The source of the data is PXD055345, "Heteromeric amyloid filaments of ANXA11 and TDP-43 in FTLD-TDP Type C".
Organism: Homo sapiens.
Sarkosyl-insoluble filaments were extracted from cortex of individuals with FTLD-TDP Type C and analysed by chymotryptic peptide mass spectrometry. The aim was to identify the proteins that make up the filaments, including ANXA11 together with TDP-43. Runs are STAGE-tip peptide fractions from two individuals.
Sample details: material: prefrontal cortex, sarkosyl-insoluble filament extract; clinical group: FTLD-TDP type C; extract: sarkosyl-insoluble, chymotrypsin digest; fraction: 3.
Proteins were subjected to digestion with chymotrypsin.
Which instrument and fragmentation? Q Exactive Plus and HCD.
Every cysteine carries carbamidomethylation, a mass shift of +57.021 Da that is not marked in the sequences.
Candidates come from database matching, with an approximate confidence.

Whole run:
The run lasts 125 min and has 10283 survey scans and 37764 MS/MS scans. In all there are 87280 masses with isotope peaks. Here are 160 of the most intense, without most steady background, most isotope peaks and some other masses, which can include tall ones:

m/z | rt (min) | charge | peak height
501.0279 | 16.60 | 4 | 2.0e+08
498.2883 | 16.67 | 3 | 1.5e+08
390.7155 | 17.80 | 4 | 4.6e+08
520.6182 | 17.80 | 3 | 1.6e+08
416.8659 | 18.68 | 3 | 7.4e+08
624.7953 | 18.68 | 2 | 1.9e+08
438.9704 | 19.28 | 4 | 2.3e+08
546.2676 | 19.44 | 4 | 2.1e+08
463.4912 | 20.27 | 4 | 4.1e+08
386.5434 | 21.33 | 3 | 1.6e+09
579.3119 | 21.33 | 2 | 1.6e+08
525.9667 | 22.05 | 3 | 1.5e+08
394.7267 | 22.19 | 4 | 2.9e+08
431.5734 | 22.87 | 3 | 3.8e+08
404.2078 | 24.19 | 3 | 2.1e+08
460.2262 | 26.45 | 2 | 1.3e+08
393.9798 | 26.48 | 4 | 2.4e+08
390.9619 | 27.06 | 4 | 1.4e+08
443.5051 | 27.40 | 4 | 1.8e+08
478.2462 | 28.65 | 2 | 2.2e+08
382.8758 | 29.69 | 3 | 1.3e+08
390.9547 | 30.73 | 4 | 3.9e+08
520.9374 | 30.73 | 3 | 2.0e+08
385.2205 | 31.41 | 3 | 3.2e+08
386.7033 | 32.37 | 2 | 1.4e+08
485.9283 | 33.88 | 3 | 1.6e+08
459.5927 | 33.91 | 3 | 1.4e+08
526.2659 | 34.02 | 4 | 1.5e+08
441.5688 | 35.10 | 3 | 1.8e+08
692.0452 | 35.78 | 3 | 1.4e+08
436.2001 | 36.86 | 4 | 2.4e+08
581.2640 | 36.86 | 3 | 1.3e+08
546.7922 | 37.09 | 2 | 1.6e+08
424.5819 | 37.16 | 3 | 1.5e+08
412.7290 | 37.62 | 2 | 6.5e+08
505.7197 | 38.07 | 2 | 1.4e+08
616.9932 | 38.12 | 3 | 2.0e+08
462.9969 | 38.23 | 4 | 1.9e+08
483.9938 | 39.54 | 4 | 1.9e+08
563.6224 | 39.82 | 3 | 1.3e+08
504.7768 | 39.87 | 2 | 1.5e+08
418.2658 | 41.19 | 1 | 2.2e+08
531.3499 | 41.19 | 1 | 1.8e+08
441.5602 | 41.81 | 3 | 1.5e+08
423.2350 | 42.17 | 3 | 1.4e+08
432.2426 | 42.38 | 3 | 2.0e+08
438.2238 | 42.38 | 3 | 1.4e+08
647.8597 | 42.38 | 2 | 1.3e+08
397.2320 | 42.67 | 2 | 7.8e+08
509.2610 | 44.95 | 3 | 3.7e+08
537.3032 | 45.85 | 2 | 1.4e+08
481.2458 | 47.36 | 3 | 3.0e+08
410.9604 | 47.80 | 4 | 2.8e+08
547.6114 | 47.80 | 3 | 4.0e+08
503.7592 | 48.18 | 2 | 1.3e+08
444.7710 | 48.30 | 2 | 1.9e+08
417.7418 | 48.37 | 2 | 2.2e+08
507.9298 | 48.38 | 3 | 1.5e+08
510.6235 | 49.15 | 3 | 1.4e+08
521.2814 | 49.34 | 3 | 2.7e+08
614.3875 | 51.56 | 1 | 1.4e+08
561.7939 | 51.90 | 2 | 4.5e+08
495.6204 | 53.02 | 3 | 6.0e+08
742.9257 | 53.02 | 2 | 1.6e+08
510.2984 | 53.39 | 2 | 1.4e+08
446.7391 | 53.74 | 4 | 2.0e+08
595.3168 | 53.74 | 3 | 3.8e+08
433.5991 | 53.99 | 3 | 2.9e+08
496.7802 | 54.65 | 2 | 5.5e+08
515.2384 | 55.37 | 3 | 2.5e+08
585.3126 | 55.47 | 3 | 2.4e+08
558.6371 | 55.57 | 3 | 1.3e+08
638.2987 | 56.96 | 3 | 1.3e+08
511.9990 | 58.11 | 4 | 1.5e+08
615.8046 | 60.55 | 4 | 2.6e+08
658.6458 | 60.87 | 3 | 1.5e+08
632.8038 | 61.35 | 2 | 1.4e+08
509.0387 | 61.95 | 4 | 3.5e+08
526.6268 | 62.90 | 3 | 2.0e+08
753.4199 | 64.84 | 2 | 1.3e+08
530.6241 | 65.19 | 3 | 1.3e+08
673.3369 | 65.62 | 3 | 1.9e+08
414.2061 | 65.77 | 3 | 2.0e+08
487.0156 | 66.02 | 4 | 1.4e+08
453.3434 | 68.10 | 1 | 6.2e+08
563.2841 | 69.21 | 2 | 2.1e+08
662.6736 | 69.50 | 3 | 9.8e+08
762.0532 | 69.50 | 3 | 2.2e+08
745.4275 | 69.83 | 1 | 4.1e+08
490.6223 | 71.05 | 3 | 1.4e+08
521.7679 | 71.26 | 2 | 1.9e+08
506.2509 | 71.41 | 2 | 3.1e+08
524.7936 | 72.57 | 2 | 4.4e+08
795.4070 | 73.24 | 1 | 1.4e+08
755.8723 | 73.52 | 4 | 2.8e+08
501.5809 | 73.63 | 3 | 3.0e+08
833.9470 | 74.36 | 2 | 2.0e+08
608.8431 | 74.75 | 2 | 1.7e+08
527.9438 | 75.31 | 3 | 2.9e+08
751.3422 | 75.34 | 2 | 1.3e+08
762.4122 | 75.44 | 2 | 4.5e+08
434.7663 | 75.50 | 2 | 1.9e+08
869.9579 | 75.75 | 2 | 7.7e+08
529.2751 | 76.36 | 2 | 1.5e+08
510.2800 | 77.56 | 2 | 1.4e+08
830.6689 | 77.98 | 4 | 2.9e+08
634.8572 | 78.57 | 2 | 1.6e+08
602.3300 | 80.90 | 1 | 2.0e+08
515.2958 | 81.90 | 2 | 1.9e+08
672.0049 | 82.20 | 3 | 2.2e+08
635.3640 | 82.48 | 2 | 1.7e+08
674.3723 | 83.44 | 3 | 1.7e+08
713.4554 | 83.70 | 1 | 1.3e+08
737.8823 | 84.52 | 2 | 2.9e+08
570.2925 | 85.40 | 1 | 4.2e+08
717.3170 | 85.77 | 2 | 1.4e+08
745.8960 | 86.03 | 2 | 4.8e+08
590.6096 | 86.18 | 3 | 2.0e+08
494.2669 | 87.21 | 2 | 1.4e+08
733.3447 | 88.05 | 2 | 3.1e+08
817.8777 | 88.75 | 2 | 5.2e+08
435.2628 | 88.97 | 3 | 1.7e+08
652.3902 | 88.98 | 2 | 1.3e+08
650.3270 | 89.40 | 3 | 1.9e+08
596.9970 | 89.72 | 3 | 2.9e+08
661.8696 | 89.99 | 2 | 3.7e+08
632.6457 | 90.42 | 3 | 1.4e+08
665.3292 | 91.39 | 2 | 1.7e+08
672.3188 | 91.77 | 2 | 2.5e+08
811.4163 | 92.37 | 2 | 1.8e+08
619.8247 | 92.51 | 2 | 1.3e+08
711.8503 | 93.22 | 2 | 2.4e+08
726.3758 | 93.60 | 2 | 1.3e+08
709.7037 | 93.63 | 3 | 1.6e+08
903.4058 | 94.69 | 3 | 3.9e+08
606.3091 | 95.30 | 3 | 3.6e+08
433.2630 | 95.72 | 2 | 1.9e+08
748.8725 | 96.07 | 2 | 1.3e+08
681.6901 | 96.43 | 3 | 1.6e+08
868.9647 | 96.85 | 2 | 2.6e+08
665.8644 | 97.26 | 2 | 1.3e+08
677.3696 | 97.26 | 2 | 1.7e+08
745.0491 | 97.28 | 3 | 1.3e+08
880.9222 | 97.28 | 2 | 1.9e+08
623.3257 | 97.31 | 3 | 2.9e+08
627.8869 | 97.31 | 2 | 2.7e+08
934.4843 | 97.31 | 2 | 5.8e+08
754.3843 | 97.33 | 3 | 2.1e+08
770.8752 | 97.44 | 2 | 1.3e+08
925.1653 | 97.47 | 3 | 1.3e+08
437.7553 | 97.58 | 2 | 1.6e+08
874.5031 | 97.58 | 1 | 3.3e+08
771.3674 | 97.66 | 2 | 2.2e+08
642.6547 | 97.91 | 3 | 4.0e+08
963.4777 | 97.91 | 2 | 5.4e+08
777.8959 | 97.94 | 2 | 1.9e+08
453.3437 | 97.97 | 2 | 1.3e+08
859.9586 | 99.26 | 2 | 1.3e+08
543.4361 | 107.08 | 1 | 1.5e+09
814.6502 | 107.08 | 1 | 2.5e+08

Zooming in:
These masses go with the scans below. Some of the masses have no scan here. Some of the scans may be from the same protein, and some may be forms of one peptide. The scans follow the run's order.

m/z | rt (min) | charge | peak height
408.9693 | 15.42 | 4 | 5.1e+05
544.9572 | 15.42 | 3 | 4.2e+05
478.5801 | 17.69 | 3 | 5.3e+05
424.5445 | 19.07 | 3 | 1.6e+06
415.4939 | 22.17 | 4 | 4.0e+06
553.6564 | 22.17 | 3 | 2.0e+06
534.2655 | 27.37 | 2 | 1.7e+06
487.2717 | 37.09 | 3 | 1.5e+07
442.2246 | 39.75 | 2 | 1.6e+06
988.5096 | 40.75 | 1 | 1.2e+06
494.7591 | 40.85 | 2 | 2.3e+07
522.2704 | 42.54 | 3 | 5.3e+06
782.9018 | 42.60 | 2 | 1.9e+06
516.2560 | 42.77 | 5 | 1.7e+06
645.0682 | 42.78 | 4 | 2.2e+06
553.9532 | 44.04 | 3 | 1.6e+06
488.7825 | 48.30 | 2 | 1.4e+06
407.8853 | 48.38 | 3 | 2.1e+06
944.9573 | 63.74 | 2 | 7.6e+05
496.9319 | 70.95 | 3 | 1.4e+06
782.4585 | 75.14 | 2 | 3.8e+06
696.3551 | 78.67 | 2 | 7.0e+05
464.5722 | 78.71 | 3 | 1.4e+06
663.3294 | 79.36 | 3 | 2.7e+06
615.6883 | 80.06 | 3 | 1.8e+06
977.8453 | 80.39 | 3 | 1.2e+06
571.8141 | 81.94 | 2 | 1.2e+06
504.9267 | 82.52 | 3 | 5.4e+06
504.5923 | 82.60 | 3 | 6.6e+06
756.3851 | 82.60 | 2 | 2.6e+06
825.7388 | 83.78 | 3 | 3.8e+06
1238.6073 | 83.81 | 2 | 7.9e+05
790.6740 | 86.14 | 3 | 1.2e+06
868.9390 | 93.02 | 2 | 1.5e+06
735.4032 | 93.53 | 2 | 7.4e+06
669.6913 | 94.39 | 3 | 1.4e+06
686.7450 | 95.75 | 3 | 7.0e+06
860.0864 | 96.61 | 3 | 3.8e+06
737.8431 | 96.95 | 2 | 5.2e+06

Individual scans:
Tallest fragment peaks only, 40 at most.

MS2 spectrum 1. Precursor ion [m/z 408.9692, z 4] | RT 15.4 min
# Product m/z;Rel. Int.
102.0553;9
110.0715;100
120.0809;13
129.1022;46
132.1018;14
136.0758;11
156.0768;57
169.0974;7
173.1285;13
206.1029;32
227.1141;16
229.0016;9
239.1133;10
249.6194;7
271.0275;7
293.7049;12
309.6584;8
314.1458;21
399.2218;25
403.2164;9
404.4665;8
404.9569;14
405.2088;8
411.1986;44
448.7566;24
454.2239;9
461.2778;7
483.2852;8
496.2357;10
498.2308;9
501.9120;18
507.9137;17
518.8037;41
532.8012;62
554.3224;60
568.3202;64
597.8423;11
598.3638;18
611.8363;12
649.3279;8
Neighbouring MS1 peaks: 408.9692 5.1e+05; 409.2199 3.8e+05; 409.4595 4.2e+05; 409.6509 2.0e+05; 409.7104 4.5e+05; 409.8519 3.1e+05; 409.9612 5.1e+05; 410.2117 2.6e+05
Top candidate: RPGTTQRVPAASPSAH (confident)
Protein: Serine/threonine-protein kinase MARK1 (MARK1, Q9P0L2)
Fragment matches:
156.08,y1
227.11,y2
314.15,y3
411.20,y4
206.10,y4^2
498.23,y5
249.62,y5^2
399.22,b7^2
448.76,b8^2
532.80,b10^2
568.32,b11^2
611.84,b12^2
404.47,prec-18^4
169.10,int. PA
110.07,H immonium

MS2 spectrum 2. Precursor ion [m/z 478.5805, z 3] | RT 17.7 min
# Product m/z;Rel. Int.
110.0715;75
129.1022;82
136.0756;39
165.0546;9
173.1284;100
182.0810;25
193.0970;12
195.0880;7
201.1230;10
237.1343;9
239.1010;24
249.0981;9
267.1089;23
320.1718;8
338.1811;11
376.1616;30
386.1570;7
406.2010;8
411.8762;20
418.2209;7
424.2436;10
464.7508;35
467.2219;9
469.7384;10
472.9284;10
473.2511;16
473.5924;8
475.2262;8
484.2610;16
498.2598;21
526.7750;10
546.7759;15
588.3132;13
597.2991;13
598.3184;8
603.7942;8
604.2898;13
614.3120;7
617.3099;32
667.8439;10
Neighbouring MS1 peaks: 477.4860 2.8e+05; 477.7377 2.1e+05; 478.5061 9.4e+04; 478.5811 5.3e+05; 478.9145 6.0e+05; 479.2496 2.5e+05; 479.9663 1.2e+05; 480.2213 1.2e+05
Top candidate: SLHEHNKIVHGY (confident)
Protein: Zinc finger and BTB domain-containing protein 47 (ZBTB47, Q9UFB7)
Fragment matches:
182.08,y1
239.10,y2
376.16,y3
475.23,y4
588.31,y5
484.26,y8^2
617.31,y10^2
411.88,y10^3
201.12,b2
338.18,b3
467.22,b4
604.29,b5
598.32,b10^2
320.17,b3-18
173.13,a2
195.09,int. HG
237.13,int. VH
249.10,int. HE-18
267.11,int. HE
110.07,H immonium
136.08,Y immonium

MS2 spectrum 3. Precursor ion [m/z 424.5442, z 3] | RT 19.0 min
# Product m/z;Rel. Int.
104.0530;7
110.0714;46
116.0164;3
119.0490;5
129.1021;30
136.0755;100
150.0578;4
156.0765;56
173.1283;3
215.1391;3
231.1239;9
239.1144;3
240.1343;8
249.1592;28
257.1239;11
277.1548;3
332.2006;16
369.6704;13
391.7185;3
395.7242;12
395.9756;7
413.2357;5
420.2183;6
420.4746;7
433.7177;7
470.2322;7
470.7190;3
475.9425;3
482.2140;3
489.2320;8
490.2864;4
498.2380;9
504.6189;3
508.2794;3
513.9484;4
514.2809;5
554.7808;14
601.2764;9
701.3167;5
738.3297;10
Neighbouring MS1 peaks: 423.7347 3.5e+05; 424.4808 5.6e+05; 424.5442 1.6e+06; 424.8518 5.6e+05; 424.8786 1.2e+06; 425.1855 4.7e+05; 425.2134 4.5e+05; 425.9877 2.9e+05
Top candidate: YLEKHMNVTH (confident)
Protein: Zinc finger and BTB domain-containing protein 47 (ZBTB47, Q9UFB7) (or a close relative)
Fragment matches:
156.08,y1
257.12,y2
470.23,y4
601.28,y5
738.33,y6
369.67,y6^2
433.72,y7^2
498.24,y8^2
554.78,y9^2
277.15,b2
239.11,y2-18
489.23,y8-18^2
249.16,a2
482.21,int. HMNV
104.05,M immonium
110.07,H immonium
136.08,Y immonium

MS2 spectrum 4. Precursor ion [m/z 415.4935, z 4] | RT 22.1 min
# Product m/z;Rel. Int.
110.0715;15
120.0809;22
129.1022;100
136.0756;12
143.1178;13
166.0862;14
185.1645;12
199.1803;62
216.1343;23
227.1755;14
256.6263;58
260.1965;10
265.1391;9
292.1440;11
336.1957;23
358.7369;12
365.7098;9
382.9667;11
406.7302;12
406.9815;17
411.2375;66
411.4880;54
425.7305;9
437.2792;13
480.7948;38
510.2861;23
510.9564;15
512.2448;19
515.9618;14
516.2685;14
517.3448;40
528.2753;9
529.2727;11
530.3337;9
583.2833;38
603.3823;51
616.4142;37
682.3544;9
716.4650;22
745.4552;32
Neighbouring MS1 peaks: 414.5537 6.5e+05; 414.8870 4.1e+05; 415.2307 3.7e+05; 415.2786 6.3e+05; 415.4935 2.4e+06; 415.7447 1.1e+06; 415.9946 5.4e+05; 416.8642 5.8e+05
Top candidate: KREDAVSKEVTRKL (confident)
Protein: Translocon-associated protein subunit gamma (SSR3, Q9UNL2)
Fragment matches:
260.20,y2
517.34,y4
616.41,y5
745.46,y6
437.28,y7^2
480.79,y8^2
530.33,y9^2
510.96,y13^3
529.27,b4
265.14,b4^2
512.24,b4-17
256.63,b4-17^2
583.28,b5-17
292.14,b5-17^2
682.35,b6-17
411.24,prec-17^4
216.13,int. SK
411.49,prec-17^4 13C

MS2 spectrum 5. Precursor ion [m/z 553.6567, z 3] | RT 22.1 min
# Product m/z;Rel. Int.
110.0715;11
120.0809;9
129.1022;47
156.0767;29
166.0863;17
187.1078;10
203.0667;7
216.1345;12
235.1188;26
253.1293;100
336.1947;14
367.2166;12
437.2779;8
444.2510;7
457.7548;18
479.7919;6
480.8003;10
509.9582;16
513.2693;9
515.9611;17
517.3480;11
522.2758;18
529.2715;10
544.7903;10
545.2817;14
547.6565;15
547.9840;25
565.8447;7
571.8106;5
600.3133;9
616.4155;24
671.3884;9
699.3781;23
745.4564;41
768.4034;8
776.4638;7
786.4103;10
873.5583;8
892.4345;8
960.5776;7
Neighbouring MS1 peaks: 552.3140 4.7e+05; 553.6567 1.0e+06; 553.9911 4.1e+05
The same neutral mass as scan 4, at another charge and at about the same time. Recurring here: that scan's b4, y4, y5, y6, y7^2 and y8^2.
Top candidate: KREDAVSKEVTRKL (confident)
Protein: Translocon-associated protein subunit gamma (SSR3, Q9UNL2)
Fragment matches:
517.35,y4
616.42,y5
745.46,y6
873.56,y7
437.28,y7^2
960.58,y8
480.80,y8^2
565.84,y10^2
529.27,b4
600.31,b5
699.38,b6
786.41,b7
457.75,b8^2
522.28,b9^2
571.81,b10^2
768.40,b7-18
513.27,b9-18^2
547.66,prec-18^3
547.98,prec-17^3
187.11,int. VS
216.13,int. SK

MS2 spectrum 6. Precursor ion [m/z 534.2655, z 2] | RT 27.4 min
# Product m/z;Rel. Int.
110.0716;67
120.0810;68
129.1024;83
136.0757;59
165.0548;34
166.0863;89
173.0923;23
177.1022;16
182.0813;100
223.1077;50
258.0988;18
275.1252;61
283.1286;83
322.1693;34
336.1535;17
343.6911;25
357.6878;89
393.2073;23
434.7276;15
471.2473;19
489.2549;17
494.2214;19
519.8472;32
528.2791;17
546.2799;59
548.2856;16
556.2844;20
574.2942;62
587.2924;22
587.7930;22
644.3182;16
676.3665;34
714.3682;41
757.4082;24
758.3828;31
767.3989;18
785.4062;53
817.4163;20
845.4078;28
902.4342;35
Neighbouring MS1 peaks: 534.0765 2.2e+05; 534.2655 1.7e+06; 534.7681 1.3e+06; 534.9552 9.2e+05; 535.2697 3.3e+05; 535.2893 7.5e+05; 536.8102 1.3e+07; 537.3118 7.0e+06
Top candidate: HHTIGPAATY (confident)
Protein: RNA binding protein fox-1 homolog 3 (RBFOX3, A6NFN3)
Fragment matches:
182.08,y1
283.13,y2
275.13,b2
489.25,b4
546.28,b5
322.17,b6^2
714.37,b7
357.69,b7^2
785.41,b8
393.21,b8^2
336.15,y3-18
471.25,b4-18
767.40,b8-18
434.73,b9-18^2
757.41,a8
173.09,int. AT
110.07,H immonium
136.08,Y immonium
Likely co-fragmented peptide: SRVSGSPSSGF, 2+, precursor 534.26. Ions: y1 166.09, y2 223.11, y5 494.22, b6 574.29, b8 758.38, b9 845.41, b10 902.43

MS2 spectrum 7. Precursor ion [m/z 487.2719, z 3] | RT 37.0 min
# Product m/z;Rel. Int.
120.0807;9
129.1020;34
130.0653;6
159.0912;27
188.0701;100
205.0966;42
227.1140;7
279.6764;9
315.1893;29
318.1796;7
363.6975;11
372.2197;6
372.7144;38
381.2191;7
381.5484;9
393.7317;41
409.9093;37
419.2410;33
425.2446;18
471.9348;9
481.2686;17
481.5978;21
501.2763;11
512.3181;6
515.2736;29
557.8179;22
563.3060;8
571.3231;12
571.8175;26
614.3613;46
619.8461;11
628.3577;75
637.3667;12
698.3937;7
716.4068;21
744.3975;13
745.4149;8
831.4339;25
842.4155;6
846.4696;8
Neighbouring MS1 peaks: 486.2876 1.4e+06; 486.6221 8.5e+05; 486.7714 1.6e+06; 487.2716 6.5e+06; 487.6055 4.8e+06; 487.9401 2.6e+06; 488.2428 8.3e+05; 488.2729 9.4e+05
Top candidate: SRKEKDERILW (confident)
Protein: Translocon-associated protein subunit gamma (SSR3, Q9UNL2)
Fragment matches:
205.10,y1
318.18,y2
716.41,y5
831.43,y6
501.28,b4
315.19,b5^2
744.40,b6
515.27,b8^2
571.82,b9^2
628.36,b10^2
698.39,y5-18
227.11,b2-17
363.70,b6-18^2
563.31,b9-17^2
619.85,b10-17^2
481.27,prec-18^3
481.60,prec-17^3
512.32,int. ERIL
159.09,W immonium

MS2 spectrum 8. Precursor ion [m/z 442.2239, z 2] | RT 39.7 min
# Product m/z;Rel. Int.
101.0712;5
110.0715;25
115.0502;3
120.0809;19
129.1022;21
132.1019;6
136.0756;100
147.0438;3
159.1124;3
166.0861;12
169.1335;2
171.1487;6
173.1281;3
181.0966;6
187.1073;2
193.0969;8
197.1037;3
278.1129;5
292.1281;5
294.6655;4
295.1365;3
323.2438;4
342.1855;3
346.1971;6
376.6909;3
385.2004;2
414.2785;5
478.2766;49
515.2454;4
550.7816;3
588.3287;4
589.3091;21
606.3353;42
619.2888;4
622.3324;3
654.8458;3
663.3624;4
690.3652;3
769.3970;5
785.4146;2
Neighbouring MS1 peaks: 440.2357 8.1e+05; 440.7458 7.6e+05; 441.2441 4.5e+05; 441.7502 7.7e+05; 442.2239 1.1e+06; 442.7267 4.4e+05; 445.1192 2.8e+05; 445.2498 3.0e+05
Top candidate: GGYQGRVF (confident)
Protein: Hyaluronan and proteoglycan link protein 1 (HAPLN1, P10915)
Fragment matches:
166.09,y1
478.28,y4
606.34,y5
769.40,y6
385.20,y6^2
115.05,b2
278.11,b3
619.29,b6
589.31,y5-17
376.69,y6-17^2
292.13,int. YQ
342.19,int. QGR
101.07,Q immonium
120.08,F immonium
136.08,Y immonium

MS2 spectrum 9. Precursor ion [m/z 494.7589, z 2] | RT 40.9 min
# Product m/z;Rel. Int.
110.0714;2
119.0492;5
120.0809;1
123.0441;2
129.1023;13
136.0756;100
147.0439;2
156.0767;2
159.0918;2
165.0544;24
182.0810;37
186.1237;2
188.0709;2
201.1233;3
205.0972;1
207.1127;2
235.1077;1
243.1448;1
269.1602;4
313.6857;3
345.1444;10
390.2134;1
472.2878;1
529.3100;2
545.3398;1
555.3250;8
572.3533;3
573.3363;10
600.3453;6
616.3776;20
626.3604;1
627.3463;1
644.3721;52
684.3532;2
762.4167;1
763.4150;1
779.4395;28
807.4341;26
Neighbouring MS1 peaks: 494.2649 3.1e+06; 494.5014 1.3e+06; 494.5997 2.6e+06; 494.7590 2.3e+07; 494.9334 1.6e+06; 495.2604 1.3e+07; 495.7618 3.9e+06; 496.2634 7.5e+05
Top candidate: RTITTAYY (fairly confident)
Protein: Ras-related protein Rab-3A (RAB3A, P20336) (or a close relative)
Fragment matches:
182.08,y1
345.14,y2
472.29,b4
573.34,b5
644.37,b6
807.43,b7
555.33,b5-18
626.36,b6-18
627.35,b6-17
313.69,b6-18^2
545.34,a5
616.38,a6
779.44,a7
207.11,int. AY-28
235.11,int. AY
136.08,Y immonium

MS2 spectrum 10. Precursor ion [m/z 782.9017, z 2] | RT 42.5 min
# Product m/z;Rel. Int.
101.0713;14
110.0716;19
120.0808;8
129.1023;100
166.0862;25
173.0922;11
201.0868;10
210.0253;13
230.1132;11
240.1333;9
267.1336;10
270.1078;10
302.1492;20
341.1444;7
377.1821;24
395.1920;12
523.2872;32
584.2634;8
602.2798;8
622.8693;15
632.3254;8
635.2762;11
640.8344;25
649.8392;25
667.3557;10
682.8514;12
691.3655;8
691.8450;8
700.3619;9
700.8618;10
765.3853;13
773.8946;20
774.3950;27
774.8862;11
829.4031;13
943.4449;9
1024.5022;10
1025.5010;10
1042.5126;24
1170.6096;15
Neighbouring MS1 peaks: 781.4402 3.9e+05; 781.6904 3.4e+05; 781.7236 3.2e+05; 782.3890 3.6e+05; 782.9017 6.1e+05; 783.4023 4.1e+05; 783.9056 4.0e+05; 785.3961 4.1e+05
Top candidate: EASAKDNINVKQTF (confident)
Protein: Ras-related protein Rab-3A (RAB3A, P20336)
Fragment matches:
166.09,y1
267.13,y2
395.19,y3
523.29,y4
201.09,b2
602.28,b6
829.40,b8
943.44,b9
1042.51,b10
1170.61,b11
649.84,b12^2
700.36,b13^2
377.18,y3-18
270.11,b3-18
341.14,b4-18
584.26,b6-18
1024.50,b10-18
640.83,b12-18^2
691.85,b13-17^2
173.09,a2
773.89,prec-18^2
774.40,prec-17^2
230.11,int. QT
101.07,Q immonium
120.08,F immonium
700.86,b13^2 13C
1025.50,b10-18 13C

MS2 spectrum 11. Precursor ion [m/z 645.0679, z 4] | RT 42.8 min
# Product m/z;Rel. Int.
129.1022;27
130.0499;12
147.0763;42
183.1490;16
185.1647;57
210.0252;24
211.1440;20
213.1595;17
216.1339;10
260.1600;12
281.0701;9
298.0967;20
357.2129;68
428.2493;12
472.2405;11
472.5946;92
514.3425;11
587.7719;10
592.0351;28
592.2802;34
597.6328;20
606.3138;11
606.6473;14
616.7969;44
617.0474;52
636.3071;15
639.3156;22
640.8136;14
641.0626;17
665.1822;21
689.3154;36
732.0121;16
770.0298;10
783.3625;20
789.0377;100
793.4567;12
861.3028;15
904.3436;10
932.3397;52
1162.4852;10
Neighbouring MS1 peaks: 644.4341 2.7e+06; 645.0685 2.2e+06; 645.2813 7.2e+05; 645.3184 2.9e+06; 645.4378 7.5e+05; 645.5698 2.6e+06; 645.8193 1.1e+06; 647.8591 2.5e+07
Top candidate: LVGNKCDMEDERVVSSERGRQL (fairly confident)
Protein: Ras-related protein Rab-3A (RAB3A, P20336)
Fragment matches:
260.16,y2
472.59,y12^3
597.63,y15^3
689.32,y17^3
732.01,y18^3
770.03,y19^3
789.04,y20^3
616.80,y21^4
213.16,b2
1162.49,b10
185.16,a2
640.81,prec-17^4
617.05,y21^4 13C
641.06,prec-17^4 13C

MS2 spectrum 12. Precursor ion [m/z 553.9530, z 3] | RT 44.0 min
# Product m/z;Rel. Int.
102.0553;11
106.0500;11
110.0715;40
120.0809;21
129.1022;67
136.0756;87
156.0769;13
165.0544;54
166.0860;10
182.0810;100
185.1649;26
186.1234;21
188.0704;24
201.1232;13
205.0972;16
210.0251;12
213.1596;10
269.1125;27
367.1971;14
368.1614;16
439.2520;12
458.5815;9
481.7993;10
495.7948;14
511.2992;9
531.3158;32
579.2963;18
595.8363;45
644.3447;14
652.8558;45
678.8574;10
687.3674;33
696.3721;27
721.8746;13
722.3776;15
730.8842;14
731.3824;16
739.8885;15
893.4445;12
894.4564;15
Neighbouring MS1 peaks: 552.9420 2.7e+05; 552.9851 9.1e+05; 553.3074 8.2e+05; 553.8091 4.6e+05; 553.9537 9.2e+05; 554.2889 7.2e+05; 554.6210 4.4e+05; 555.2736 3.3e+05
Top candidate: DIKRHLNLAENSSY (confident)
Protein: Protein kinase C and casein kinase substrate in neurons protein 1 (PACSIN1, Q9BY11)
Fragment matches:
182.08,y1
269.11,y2
439.25,b7^2
495.79,b8^2
531.32,b9^2
595.84,b10^2
652.86,b11^2
696.37,b12^2
739.89,b13^2
644.34,b11-17^2
687.37,b12-18^2
730.88,b13-18^2
201.12,a2
102.06,E immonium
110.07,H immonium
136.08,Y immonium
731.38,b13-18^2 13C

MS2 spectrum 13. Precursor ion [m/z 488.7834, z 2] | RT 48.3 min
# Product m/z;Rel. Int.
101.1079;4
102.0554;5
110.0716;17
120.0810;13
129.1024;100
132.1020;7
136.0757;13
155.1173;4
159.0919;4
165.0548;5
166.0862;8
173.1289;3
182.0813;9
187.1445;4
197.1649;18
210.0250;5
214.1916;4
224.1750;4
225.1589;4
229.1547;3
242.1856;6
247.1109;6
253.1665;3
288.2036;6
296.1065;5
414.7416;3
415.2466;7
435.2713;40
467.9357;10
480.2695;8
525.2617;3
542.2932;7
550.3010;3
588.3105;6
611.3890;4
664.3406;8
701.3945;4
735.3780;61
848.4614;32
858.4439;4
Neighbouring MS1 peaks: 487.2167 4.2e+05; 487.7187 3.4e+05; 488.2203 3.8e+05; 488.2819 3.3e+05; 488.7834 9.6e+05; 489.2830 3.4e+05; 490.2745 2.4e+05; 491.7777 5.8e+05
Top candidate: KIANDIRF (confident)
Protein: Fumarate hydratase, mitochondrial (FH, P07954)
Fragment matches:
166.09,y1
435.27,y3
550.30,y4
664.34,y5
735.38,y6
848.46,y7
242.19,b2
542.29,b5
224.18,b2-18
225.16,b2-17
525.26,b5-17
101.11,a1
214.19,a2
480.27,prec-17^2
120.08,F immonium

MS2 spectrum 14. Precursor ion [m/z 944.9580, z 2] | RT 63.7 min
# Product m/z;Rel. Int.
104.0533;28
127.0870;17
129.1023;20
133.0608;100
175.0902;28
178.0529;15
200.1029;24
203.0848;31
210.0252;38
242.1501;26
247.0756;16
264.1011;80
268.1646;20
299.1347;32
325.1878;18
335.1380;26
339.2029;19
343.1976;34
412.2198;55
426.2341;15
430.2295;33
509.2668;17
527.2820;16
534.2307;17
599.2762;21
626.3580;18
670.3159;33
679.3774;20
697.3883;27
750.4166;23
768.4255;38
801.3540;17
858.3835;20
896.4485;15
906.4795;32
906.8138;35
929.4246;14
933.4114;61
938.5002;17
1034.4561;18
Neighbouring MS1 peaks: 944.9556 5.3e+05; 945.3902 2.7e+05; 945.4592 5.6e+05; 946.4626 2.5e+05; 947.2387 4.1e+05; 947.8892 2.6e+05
Top candidate: GALTSPVAASTPNSTAGAAMN (confident)
Protein: CUGBP Elav-like family member 2 (CELF2, O95319)
Fragment matches:
133.06,y1
264.10,y2
335.14,y3
534.23,y6
933.41,y10
1034.46,y11
242.15,b3
343.20,b4
430.23,b5
527.28,b6
697.39,b8
768.43,b9
247.08,y2-17
325.19,b4-18
412.22,b5-18
509.27,b6-18
679.38,b8-18
750.42,b9-18
938.50,b11-18
175.09,int. AM-28
200.10,int. AGA
203.08,int. AM
268.16,int. PVA
299.13,int. PNS
339.20,int. PVAA
426.23,int. PVAAS
104.05,M immonium

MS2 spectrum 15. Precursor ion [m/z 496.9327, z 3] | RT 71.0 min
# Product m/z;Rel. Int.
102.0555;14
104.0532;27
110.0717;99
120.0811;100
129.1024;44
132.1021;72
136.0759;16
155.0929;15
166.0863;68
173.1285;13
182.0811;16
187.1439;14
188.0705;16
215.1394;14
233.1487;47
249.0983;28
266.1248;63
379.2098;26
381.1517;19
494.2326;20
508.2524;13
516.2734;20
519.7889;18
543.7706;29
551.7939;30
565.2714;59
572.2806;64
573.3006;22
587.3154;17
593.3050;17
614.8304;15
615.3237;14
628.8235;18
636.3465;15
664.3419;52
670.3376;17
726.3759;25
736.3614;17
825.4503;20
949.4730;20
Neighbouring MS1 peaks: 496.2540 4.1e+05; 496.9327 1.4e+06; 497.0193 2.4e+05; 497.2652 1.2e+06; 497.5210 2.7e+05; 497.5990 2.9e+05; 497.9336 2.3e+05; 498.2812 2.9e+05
Top candidate: HQIEGVVADHGLTL (confident)
Protein: Phenylalanine--tRNA ligase alpha subunit (FARSA, Q9Y285)
Fragment matches:
132.10,y1
233.15,y2
726.38,y7
825.45,y8
266.12,b2
379.21,b3
508.25,b4
565.27,b5
664.34,b6
949.47,b9
543.77,b10^2
572.28,b11^2
628.82,b12^2
215.14,y2-18
249.10,b2-17
670.34,b13-18^2
636.35,a6
381.15,int. ADHG
102.06,E immonium
110.07,H immonium

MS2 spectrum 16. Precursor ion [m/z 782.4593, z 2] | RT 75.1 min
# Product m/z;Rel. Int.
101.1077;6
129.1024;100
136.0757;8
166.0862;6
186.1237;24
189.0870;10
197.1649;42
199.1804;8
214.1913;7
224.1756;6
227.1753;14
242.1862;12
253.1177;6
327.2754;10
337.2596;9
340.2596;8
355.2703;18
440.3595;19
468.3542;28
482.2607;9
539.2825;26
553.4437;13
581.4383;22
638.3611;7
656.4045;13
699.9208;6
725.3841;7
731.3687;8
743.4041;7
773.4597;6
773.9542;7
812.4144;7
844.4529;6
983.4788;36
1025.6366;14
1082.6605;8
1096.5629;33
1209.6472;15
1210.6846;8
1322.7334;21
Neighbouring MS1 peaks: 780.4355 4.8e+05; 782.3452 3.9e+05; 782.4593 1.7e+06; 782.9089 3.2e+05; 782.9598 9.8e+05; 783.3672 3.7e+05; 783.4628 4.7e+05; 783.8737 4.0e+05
Top candidate: KLLIIGNSSVGKTSF (doubtful); KLLLIGNSSVGKTSF (doubtful); KILIIGNSSVGKTSF (doubtful)
Mass alone cannot separate the I and L versions.
Protein: Ras-related protein Rab-3A (RAB3A, P20336) (or a close relative)
Fragment matches (first sequence):
166.09,y1
253.12,y2
482.26,y4
539.28,y5
725.38,y7
812.41,y8
983.48,y10
1096.56,y11
1209.65,y12
1322.73,y13
242.19,b2
355.27,b3
468.35,b4
581.44,b5
1025.64,b10
1082.66,b11
656.40,b13^2
699.92,b14^2
224.18,b2-18
337.26,b3-18
101.11,a1
214.19,a2
327.28,a3
440.36,a4
553.44,a5
773.46,prec-18^2
186.12,int. GK
189.09,int. TS
199.18,int. LL-28
227.18,int. LL
340.26,int. LLI
773.95,prec-18^2 13C

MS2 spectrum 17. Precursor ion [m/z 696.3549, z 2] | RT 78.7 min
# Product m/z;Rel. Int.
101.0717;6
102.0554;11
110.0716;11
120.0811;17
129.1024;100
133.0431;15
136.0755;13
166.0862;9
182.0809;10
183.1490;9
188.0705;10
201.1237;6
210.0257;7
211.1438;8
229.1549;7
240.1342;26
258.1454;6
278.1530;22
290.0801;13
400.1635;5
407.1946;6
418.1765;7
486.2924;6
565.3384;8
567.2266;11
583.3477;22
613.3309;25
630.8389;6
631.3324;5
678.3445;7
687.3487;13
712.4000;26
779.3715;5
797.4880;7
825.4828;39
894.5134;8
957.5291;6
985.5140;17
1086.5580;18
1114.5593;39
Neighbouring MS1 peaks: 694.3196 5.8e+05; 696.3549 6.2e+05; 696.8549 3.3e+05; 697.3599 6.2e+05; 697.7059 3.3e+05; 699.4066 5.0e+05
Top candidate: ERLVDVICEKM (confident)
Protein: Ras-related protein Rab-3A (RAB3A, P20336) (or a close relative)
Fragment matches:
278.15,y2
407.19,y3
567.23,y4
779.37,y6
613.33,b5
712.40,b6
825.48,b7
985.51,b8
1114.56,b9
102.06,a1
797.49,a7
1086.56,a9
687.35,prec-18^2
400.16,int. CEK-18
418.18,int. CEK
133.04,C(cam) immonium

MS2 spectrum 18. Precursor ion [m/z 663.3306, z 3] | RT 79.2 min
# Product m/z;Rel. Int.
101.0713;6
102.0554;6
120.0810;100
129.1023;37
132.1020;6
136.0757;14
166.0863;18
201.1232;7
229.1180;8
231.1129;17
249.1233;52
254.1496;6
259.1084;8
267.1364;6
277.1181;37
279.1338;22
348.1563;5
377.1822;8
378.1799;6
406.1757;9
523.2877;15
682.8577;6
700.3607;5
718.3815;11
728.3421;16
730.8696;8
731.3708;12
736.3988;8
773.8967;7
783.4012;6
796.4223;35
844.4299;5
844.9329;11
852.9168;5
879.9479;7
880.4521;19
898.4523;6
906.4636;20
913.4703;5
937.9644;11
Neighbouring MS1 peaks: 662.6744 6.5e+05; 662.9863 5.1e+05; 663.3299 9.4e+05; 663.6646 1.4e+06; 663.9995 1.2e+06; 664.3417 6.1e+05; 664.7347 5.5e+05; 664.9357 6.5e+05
Compared with scan 10, this peptide measures about 423.18 Da heavier. The peaks in common include scan 10's y1, y2 and y4.
Top candidate: EFFEASAKDNINVKQTF (fairly confident)
Protein: Ras-related protein Rab-3A (RAB3A, P20336)
Fragment matches:
166.09,y1
267.14,y2
523.29,y4
736.40,y6
682.86,y12^2
718.38,y13^2
277.12,b2
377.18,y3-18
773.90,y14-18^2
259.11,b2-18
406.18,b3-18
852.92,b15-17^2
102.06,a1
249.12,a2
348.16,int. FEA
101.07,Q immonium
120.08,F immonium

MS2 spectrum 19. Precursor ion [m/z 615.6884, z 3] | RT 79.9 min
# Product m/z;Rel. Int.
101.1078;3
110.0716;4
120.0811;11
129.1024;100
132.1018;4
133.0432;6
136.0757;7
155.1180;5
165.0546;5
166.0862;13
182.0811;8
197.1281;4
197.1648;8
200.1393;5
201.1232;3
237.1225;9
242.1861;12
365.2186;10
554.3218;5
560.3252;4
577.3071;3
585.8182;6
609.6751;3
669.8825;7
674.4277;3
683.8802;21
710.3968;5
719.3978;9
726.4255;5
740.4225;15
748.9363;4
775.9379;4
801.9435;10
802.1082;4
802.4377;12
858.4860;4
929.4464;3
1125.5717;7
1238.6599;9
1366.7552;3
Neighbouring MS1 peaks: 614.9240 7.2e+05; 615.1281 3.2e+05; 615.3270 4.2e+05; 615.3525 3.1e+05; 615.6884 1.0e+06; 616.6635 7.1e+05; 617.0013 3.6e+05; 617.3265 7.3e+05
Top candidate: KIGGVTERMPTPVIKAF as its M+1 isotope (fairly confident)
Protein: Fumarate hydratase, mitochondrial (FH, P07954)
Fragment matches:
166.09,y1
237.12,y2
365.22,y3
674.43,y6
801.94,y15^2
858.49,y16^2
242.19,b2
585.82,b11^2
1366.76,b13
683.88,b13^2
740.42,b14^2
577.31,b11-17^2
101.11,a1
609.68,prec-17^3
120.08,F immonium

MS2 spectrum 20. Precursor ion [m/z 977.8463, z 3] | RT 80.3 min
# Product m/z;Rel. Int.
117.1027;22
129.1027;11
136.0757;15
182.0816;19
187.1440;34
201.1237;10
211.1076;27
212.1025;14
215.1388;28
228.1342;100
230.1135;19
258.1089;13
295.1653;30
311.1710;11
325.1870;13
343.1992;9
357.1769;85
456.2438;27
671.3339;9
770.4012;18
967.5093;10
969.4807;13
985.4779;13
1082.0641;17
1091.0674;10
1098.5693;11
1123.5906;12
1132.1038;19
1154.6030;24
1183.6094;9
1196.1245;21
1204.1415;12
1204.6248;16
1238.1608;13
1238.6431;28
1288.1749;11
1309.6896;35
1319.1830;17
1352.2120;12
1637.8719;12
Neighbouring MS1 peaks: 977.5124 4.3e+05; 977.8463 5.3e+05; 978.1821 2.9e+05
Top candidate: VQEVTQNSPAARTGVVKEGDQIVGATIY as its M+1 isotope (fairly confident)
Protein: Neuroblast differentiation-associated protein AHNAK (AHNAK, Q09666)
Fragment matches:
182.08,y1
295.17,y2
1123.59,y22^2
1238.16,y24^2
1352.21,y26^2
228.13,b2
357.18,b3
456.24,b4
1637.87,b16
1154.60,b22^2
1204.14,b23^2
211.11,b2-17
967.51,b19-18^2
1309.69,b26-18^2
187.14,int. TI-28
201.12,int. VT
212.10,int. TQ-18
215.14,int. TI
230.11,int. TQ
258.11,int. QE
343.20,int. GATI
136.08,Y immonium

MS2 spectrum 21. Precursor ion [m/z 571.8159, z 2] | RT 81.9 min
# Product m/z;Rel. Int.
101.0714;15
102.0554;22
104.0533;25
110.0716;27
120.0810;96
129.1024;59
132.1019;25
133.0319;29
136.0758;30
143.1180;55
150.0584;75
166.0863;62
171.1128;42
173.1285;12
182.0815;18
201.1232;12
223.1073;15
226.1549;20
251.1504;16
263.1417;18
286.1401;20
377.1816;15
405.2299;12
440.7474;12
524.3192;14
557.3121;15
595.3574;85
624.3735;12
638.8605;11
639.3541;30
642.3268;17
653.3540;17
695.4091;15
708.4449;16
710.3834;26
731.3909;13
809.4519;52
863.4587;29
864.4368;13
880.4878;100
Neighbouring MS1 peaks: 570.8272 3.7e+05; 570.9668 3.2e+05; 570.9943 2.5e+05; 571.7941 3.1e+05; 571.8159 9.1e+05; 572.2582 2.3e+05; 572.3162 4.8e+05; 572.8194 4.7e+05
Top candidate: GLDPKIANAIM (confident)
Protein: Fumarate hydratase, mitochondrial (FH, P07954)
Fragment matches:
150.06,y1
263.14,y2
171.11,b2
286.14,b3
624.37,b6
695.41,b7
809.45,b8
405.23,b8^2
880.49,b9
440.75,b9^2
863.46,b9-17
143.12,a2
524.32,int. PKIAN
595.36,int. PKIANA
104.05,M immonium

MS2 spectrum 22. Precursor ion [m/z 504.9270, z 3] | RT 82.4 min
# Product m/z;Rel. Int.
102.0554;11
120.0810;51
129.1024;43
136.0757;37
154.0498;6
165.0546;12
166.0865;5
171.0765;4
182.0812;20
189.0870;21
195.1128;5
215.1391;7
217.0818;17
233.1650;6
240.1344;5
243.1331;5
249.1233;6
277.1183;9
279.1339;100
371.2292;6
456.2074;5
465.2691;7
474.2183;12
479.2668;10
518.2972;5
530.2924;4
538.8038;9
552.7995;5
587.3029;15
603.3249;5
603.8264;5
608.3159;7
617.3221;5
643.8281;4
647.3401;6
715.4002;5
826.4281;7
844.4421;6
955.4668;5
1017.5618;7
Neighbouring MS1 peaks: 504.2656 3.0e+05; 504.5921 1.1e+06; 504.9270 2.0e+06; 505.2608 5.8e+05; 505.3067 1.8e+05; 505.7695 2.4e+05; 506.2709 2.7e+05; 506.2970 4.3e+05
Top candidate: SEKELKELFEPY as its M+1 isotope (confident)
Protein: CUGBP Elav-like family member 2 (CELF2, O95319)
Fragment matches:
182.08,y1
279.13,y2
217.08,b2
474.22,b4
587.30,b5
715.40,b6
844.44,b7
479.27,b8^2
552.80,b9^2
617.32,b10^2
456.21,b4-18
826.43,b7-18
608.32,b10-18^2
189.09,a2
215.14,int. EL-28
243.13,int. EL
249.12,int. FE-28
277.12,int. FE
371.23,int. KEL
518.30,int. KELF
102.06,E immonium
120.08,F immonium
136.08,Y immonium

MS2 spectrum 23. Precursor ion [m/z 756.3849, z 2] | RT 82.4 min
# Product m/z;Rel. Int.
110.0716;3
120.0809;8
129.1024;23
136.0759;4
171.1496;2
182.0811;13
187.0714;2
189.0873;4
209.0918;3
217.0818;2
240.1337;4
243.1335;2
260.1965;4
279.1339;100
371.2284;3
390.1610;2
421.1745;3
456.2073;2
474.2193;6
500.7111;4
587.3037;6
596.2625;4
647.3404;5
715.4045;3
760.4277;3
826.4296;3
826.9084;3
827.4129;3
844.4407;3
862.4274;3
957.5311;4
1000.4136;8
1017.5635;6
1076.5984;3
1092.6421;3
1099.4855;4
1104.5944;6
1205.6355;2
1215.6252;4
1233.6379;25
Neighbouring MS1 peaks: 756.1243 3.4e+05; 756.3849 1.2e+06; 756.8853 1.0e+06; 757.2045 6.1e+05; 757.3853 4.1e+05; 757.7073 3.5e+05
Top candidate: SEKELKELFEPY (confident)
Protein: CUGBP Elav-like family member 2 (CELF2, O95319)
Fragment matches:
182.08,y1
279.13,y2
217.08,b2
474.22,b4
587.30,b5
715.40,b6
844.44,b7
957.53,b8
1104.59,b9
1233.64,b10
456.21,b4-18
826.43,b7-18
827.41,b7-17
1215.63,b10-18
189.09,a2
1076.60,a9
1205.64,a10
243.13,int. EL
371.23,int. KEL
120.08,F immonium
136.08,Y immonium

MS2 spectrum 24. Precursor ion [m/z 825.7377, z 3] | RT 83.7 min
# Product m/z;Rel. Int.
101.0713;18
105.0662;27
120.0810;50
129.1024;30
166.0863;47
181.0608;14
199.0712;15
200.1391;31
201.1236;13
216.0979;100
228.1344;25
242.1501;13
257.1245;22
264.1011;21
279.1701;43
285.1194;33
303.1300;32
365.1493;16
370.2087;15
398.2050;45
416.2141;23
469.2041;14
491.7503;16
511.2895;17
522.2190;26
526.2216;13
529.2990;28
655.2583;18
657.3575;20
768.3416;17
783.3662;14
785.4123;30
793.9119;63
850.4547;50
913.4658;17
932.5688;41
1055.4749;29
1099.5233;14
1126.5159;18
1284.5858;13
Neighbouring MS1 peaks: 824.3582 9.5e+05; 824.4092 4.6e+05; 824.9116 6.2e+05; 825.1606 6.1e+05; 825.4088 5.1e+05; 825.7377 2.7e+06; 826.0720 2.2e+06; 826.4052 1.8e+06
Top candidate: SQSLLQQQSAAGSQKEGPEGANLF (fairly confident)
Protein: CUGBP Elav-like family member 2 (CELF2, O95319)
Fragment matches:
166.09,y1
279.17,y2
216.10,b2
303.13,b3
416.21,b4
529.30,b5
657.36,b6
785.41,b7
913.47,b8
199.07,b2-17
285.12,b3-18
398.21,b4-18
511.29,b5-18
200.14,int. NL-28
201.12,int. SL
228.13,int. NL
242.15,int. LQ
257.12,int. QQ
370.21,int. LQQ
469.20,int. PEGAN
101.07,Q immonium
120.08,F immonium

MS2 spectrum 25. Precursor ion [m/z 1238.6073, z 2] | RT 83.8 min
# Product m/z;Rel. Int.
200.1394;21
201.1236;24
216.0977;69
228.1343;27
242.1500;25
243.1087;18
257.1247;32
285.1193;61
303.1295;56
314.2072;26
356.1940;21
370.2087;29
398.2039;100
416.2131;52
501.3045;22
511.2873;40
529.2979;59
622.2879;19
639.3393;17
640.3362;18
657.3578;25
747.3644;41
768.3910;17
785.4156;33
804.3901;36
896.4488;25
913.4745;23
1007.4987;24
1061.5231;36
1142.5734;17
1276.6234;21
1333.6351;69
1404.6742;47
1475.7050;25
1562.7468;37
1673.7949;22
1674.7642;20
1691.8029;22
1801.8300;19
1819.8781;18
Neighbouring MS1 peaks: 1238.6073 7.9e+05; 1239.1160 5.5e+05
Top candidate: SQSLLQQQSAAGSQKEGPEGANLF as its M+1 isotope (confident)
Protein: CUGBP Elav-like family member 2 (CELF2, O95319)
Fragment matches:
747.36,y7
804.39,y8
1061.52,y10
1276.62,y12
1333.64,y13
1404.67,y14
1475.71,y15
1562.75,y16
216.10,b2
303.13,b3
416.21,b4
529.30,b5
657.36,b6
785.42,b7
913.47,b8
1142.57,b11
1673.79,y17-17
1801.83,y18-17
285.12,b3-18
398.20,b4-18
511.29,b5-18
639.34,b6-18
640.34,b6-17
768.39,b7-17
896.45,b8-17
501.30,a5
200.14,int. NL-28
201.12,int. SL
228.13,int. NL
242.15,int. LQ
243.11,int. GAN
257.12,int. QQ
314.21,int. SLL
356.19,int. GANL
370.21,int. LQQ

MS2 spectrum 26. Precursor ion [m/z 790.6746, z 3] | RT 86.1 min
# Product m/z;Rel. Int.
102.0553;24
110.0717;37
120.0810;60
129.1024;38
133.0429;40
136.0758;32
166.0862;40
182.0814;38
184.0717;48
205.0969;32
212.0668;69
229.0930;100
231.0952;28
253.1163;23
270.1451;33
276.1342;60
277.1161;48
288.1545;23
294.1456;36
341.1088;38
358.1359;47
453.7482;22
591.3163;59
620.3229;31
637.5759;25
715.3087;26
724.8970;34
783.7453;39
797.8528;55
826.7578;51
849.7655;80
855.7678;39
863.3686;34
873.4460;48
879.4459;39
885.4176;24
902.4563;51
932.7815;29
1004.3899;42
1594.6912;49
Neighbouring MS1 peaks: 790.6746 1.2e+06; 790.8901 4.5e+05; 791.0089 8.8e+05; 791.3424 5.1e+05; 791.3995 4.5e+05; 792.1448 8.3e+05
Top candidate: NNETSVMPCEDDHHLPTVQF (fairly confident)
Protein: Replication protein A 70 kDa DNA-binding subunit (RPA1, P27694)
Fragment matches:
166.09,y1
294.15,y2
591.32,y5
1594.69,y13
797.85,y13^2
863.37,y14^2
229.09,b2
358.14,b3
276.13,y2-18
277.12,y2-17
212.07,b2-17
341.11,b3-17
231.10,int. ET
270.15,int. TSV-18
288.15,int. TSV
102.06,E immonium
110.07,H immonium
120.08,F immonium
133.04,C(cam) immonium

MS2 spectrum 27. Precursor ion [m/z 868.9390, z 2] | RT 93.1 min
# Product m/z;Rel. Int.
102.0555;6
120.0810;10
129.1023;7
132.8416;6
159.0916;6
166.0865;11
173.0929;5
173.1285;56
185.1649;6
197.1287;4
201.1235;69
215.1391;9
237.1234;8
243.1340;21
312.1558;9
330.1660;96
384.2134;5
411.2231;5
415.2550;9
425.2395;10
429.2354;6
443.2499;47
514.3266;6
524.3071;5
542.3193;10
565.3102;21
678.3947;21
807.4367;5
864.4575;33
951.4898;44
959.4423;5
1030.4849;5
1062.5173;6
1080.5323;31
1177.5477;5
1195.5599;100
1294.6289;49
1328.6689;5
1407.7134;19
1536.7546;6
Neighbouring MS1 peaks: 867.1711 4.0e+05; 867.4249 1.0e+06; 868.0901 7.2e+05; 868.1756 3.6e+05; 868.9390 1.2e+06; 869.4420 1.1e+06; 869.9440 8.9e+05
Top candidate: SLELVDESGEIRATAF (confident)
Protein: Replication protein A 70 kDa DNA-binding subunit (RPA1, P27694)
Fragment matches:
166.09,y1
237.12,y2
565.31,y5
678.39,y6
807.44,y7
864.46,y8
951.49,y9
1080.53,y10
1195.56,y11
1294.63,y12
1407.71,y13
1536.75,y14
201.12,b2
330.17,b3
443.25,b4
542.32,b5
1328.67,b12
1062.52,y10-18
1177.55,y11-18
312.16,b3-18
425.24,b4-18
524.31,b5-18
173.13,a2
415.26,a4
514.33,a5
173.09,int. AT
215.14,int. LE-28
243.13,int. LE
102.06,E immonium
120.08,F immonium

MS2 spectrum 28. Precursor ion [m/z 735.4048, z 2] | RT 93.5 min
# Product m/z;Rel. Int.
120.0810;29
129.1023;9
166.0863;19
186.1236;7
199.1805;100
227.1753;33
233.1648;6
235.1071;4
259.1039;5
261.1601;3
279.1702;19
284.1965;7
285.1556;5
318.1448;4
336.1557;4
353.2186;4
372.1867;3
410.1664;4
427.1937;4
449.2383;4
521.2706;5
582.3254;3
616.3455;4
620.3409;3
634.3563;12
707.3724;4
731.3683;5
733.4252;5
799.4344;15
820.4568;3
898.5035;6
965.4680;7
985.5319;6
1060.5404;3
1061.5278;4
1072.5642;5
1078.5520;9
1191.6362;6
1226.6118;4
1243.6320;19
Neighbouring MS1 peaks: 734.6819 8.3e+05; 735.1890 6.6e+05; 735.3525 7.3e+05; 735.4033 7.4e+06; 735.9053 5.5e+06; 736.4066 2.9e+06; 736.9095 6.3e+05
Top candidate: IIGNSSVGKTSFLF (tentative); LIGNSSVGKTSFLF (tentative)
Mass alone cannot separate the I and L versions.
Protein: Ras-related protein Rab-3A (RAB3A, P20336) (or a close relative)
Fragment matches (first sequence):
166.09,y1
279.17,y2
799.43,y7
898.50,y8
985.53,y9
1072.56,y10
1243.63,y12
227.18,b2
284.20,b3
1191.64,b12
261.16,y2-18
1226.61,y12-17
199.18,a2
186.12,int. GK
235.11,int. SF
259.10,int. GNS
285.16,int. IGN
318.14,int. TSF-18
336.16,int. TSF
372.19,int. IGNS
449.24,int. TSFL
120.08,F immonium

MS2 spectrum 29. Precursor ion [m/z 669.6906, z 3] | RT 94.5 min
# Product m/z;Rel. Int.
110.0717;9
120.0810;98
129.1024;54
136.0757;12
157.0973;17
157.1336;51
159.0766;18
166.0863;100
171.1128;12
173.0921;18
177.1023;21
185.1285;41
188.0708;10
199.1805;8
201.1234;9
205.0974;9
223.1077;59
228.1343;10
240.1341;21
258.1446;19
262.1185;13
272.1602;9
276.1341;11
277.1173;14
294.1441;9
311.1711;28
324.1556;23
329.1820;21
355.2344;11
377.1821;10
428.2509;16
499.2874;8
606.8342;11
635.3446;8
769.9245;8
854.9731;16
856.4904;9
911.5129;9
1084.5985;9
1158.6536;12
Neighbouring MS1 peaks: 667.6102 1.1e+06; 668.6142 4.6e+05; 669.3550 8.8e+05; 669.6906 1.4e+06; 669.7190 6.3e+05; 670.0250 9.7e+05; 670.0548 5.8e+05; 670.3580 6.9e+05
Top candidate: GLSAGVTGIAGLSAGVTESTGLS as its M+2 isotope (doubtful); VAGSLAGATAQ[Deamidated]TIIYPMEVL as its M+1 isotope (doubtful)
Fragment matches (first sequence):
171.11,b2
258.14,b3
329.18,b4
1084.60,b13
201.12,y2-18
240.13,b3-18
311.17,b4-18

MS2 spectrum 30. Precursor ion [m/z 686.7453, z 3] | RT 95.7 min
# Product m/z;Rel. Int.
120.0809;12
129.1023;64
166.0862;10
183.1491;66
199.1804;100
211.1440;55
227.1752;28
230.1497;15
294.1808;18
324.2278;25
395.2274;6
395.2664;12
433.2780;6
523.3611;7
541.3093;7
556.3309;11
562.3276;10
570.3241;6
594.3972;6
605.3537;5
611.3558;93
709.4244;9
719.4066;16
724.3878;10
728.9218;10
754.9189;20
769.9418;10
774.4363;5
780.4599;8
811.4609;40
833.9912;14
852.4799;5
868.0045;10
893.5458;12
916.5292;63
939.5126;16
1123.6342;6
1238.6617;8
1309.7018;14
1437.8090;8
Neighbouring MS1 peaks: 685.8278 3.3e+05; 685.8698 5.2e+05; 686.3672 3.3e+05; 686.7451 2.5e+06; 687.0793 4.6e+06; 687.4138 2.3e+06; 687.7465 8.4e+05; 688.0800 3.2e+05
Top candidate: unassigned

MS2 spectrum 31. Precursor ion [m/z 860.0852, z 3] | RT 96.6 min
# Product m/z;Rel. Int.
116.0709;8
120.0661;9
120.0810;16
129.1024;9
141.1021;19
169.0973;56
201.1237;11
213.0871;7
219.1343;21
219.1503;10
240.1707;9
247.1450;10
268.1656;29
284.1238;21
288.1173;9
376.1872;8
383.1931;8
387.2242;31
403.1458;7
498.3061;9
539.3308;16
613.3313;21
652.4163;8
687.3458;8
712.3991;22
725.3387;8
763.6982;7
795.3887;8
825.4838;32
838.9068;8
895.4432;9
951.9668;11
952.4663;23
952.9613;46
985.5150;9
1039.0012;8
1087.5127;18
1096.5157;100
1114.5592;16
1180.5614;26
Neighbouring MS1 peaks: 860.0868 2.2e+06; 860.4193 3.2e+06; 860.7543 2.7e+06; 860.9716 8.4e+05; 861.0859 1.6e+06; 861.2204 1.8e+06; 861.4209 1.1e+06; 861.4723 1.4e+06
Against scan 17, this peptide measures about 1186.54 Da heavier. Shared peaks include that scan's b5, b6, b7, b8 and b9.
Top candidate: ERLVDVICEKMSESLDTADPAVT (confident)
Protein: Ras-related protein Rab-3A (RAB3A, P20336)
Fragment matches:
120.07,y1
219.13,y2
387.22,y4
498.31,b4
613.33,b5
712.40,b6
825.48,b7
985.52,b8
1114.56,b9
687.35,b11^2
795.39,b13^2
838.91,b14^2
895.44,b15^2
952.96,b16^2
1039.00,b18^2
1096.52,b19^2
1180.56,b21^2
201.12,y2-18
1087.51,b19-18^2
141.10,int. PA-28
169.10,int. PA
213.09,int. DP
268.17,int. PAV
284.12,int. ADP
288.12,int. DTA
383.19,int. DPAV
403.15,int. DTAD

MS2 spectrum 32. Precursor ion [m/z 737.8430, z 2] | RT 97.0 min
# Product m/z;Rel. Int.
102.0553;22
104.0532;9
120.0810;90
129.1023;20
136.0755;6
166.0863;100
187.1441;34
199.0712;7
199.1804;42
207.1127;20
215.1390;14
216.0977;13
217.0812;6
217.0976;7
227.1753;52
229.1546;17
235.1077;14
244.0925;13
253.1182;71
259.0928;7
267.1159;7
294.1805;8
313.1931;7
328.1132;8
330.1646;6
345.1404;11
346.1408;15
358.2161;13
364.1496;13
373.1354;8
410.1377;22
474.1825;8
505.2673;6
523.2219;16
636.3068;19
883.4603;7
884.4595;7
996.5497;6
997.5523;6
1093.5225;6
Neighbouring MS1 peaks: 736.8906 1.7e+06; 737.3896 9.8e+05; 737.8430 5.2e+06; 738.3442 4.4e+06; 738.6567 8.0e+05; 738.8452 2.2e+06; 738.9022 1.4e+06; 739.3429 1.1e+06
Top candidate: ILMYDITNEESF (confident)
Protein: Ras-related protein Rab-3A (RAB3A, P20336) (or a close relative)
Fragment matches:
166.09,y1
253.12,y2
227.18,b2
358.22,b3
636.31,b5
1093.52,b9
235.11,y2-18
364.15,y3-18
199.18,a2
187.14,int. IT-28
199.07,int. ES-18
215.14,int. IT
216.10,int. TN
217.08,int. ES
244.09,int. NE
259.09,int. EE
330.16,int. DIT
345.14,int. TNE
373.14,int. NEE
410.14,int. MYD
474.18,int. TNEE
523.22,int. LMYD
102.06,E immonium
104.05,M immonium
120.08,F immonium
136.08,Y immonium

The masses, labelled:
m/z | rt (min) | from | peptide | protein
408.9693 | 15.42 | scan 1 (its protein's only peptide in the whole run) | RPGTTQRVPAASPSAH | MARK1 (rests on one peptide)
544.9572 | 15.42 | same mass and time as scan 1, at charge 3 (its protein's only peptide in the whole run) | RPGTTQRVPAASPSAH | MARK1 (rests on one peptide)
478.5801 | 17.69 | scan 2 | SLHEHNKIVHGY | ZBTB47
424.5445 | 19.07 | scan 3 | YLEKHMNVTH | ZBTB47 (or a close relative)
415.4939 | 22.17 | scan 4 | KREDAVSKEVTRKL | SSR3
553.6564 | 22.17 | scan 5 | KREDAVSKEVTRKL | SSR3
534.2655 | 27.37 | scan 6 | HHTIGPAATY | RBFOX3
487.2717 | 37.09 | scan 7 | SRKEKDERILW | SSR3
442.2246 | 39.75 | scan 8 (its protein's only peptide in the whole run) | GGYQGRVF | HAPLN1 (rests on one peptide)
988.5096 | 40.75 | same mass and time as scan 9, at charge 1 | RTITTAYY | RAB3A (or a close relative)
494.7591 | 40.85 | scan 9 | RTITTAYY | RAB3A (or a close relative)
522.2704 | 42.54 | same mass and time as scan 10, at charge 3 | EASAKDNINVKQTF | RAB3A
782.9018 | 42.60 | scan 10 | EASAKDNINVKQTF | RAB3A
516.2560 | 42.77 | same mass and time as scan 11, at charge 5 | LVGNKCDMEDERVVSSERGRQL | RAB3A
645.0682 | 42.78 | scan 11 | LVGNKCDMEDERVVSSERGRQL | RAB3A
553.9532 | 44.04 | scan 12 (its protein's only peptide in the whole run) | DIKRHLNLAENSSY | PACSIN1 (rests on one peptide)
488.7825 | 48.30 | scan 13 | KIANDIRF | FH
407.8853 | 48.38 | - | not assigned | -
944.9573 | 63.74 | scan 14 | GALTSPVAASTPNSTAGAAMN | CELF2
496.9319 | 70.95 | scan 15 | HQIEGVVADHGLTL | FARSA
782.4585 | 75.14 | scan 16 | KLLIIGNSSVGKTSF (I or L uncertain) | RAB3A (or a close relative)
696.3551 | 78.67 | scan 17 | ERLVDVICEKM | RAB3A (or a close relative)
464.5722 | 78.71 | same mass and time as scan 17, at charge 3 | ERLVDVICEKM | RAB3A (or a close relative)
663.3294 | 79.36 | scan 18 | EFFEASAKDNINVKQTF | RAB3A
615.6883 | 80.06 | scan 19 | KIGGVTERMPTPVIKAF as its M+1 isotope | FH
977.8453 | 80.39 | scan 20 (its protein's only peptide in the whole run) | VQEVTQNSPAARTGVVKEGDQIVGATIY as its M+1 isotope | AHNAK (rests on one peptide)
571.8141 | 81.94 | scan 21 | GLDPKIANAIM | FH
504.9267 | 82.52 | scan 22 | SEKELKELFEPY as its M+1 isotope | CELF2
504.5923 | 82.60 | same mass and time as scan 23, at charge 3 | SEKELKELFEPY | CELF2
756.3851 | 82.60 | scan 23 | SEKELKELFEPY | CELF2
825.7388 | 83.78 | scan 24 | SQSLLQQQSAAGSQKEGPEGANLF | CELF2
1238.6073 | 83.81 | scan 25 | SQSLLQQQSAAGSQKEGPEGANLF as its M+1 isotope | CELF2
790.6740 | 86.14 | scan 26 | NNETSVMPCEDDHHLPTVQF | RPA1
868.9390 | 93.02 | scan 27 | SLELVDESGEIRATAF | RPA1
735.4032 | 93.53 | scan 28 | IIGNSSVGKTSFLF (I or L uncertain) | RAB3A (or a close relative)
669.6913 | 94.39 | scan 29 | GLSAGVTGIAGLSAGVTESTGLS as its M+2 isotope (only a guess) | -
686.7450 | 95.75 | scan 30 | not assigned | -
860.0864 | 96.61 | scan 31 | ERLVDVICEKMSESLDTADPAVT | RAB3A
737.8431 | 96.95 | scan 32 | ILMYDITNEESF | RAB3A (or a close relative)

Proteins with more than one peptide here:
- Scans 2 and 3: 2 peptides of Zinc finger and BTB domain-containing protein 47 (ZBTB47, Q9UFB7). These scans cover residues 450-459 and 504-515 of its 747 residues. 1 of the peptides could also come from a close relative.
- Scans 4, 5 and 7: 2 peptides of Translocon-associated protein subunit gamma (SSR3, Q9UNL2). These scans cover residues 91-104 and 113-123 of its 185 residues.
- Scans 9, 10, 11, 16, 17, 18, 28, 31 and 32: 9 peptides of Ras-related protein Rab-3A (RAB3A, P20336). These scans cover residues 24-40, 85-92, 99-110, 132-153 and 160-199 of its 220 residues. 5 of the peptides could also come from a close relative.
- Scans 13, 19 and 21: 3 peptides of Fumarate hydratase, mitochondrial (FH, P07954). These scans cover residues 80-96, 111-121 and 337-344 of its 510 residues.
- Scans 14, 22, 23, 24 and 25: 3 peptides of CUGBP Elav-like family member 2 (CELF2, O95319). These scans cover residues 52-63, 313-333 and 403-426 of its 508 residues.
- Scans 26 and 27: 2 peptides of Replication protein A 70 kDa DNA-binding subunit (RPA1, P27694). These scans cover residues 223-238 and 281-300 of its 616 residues.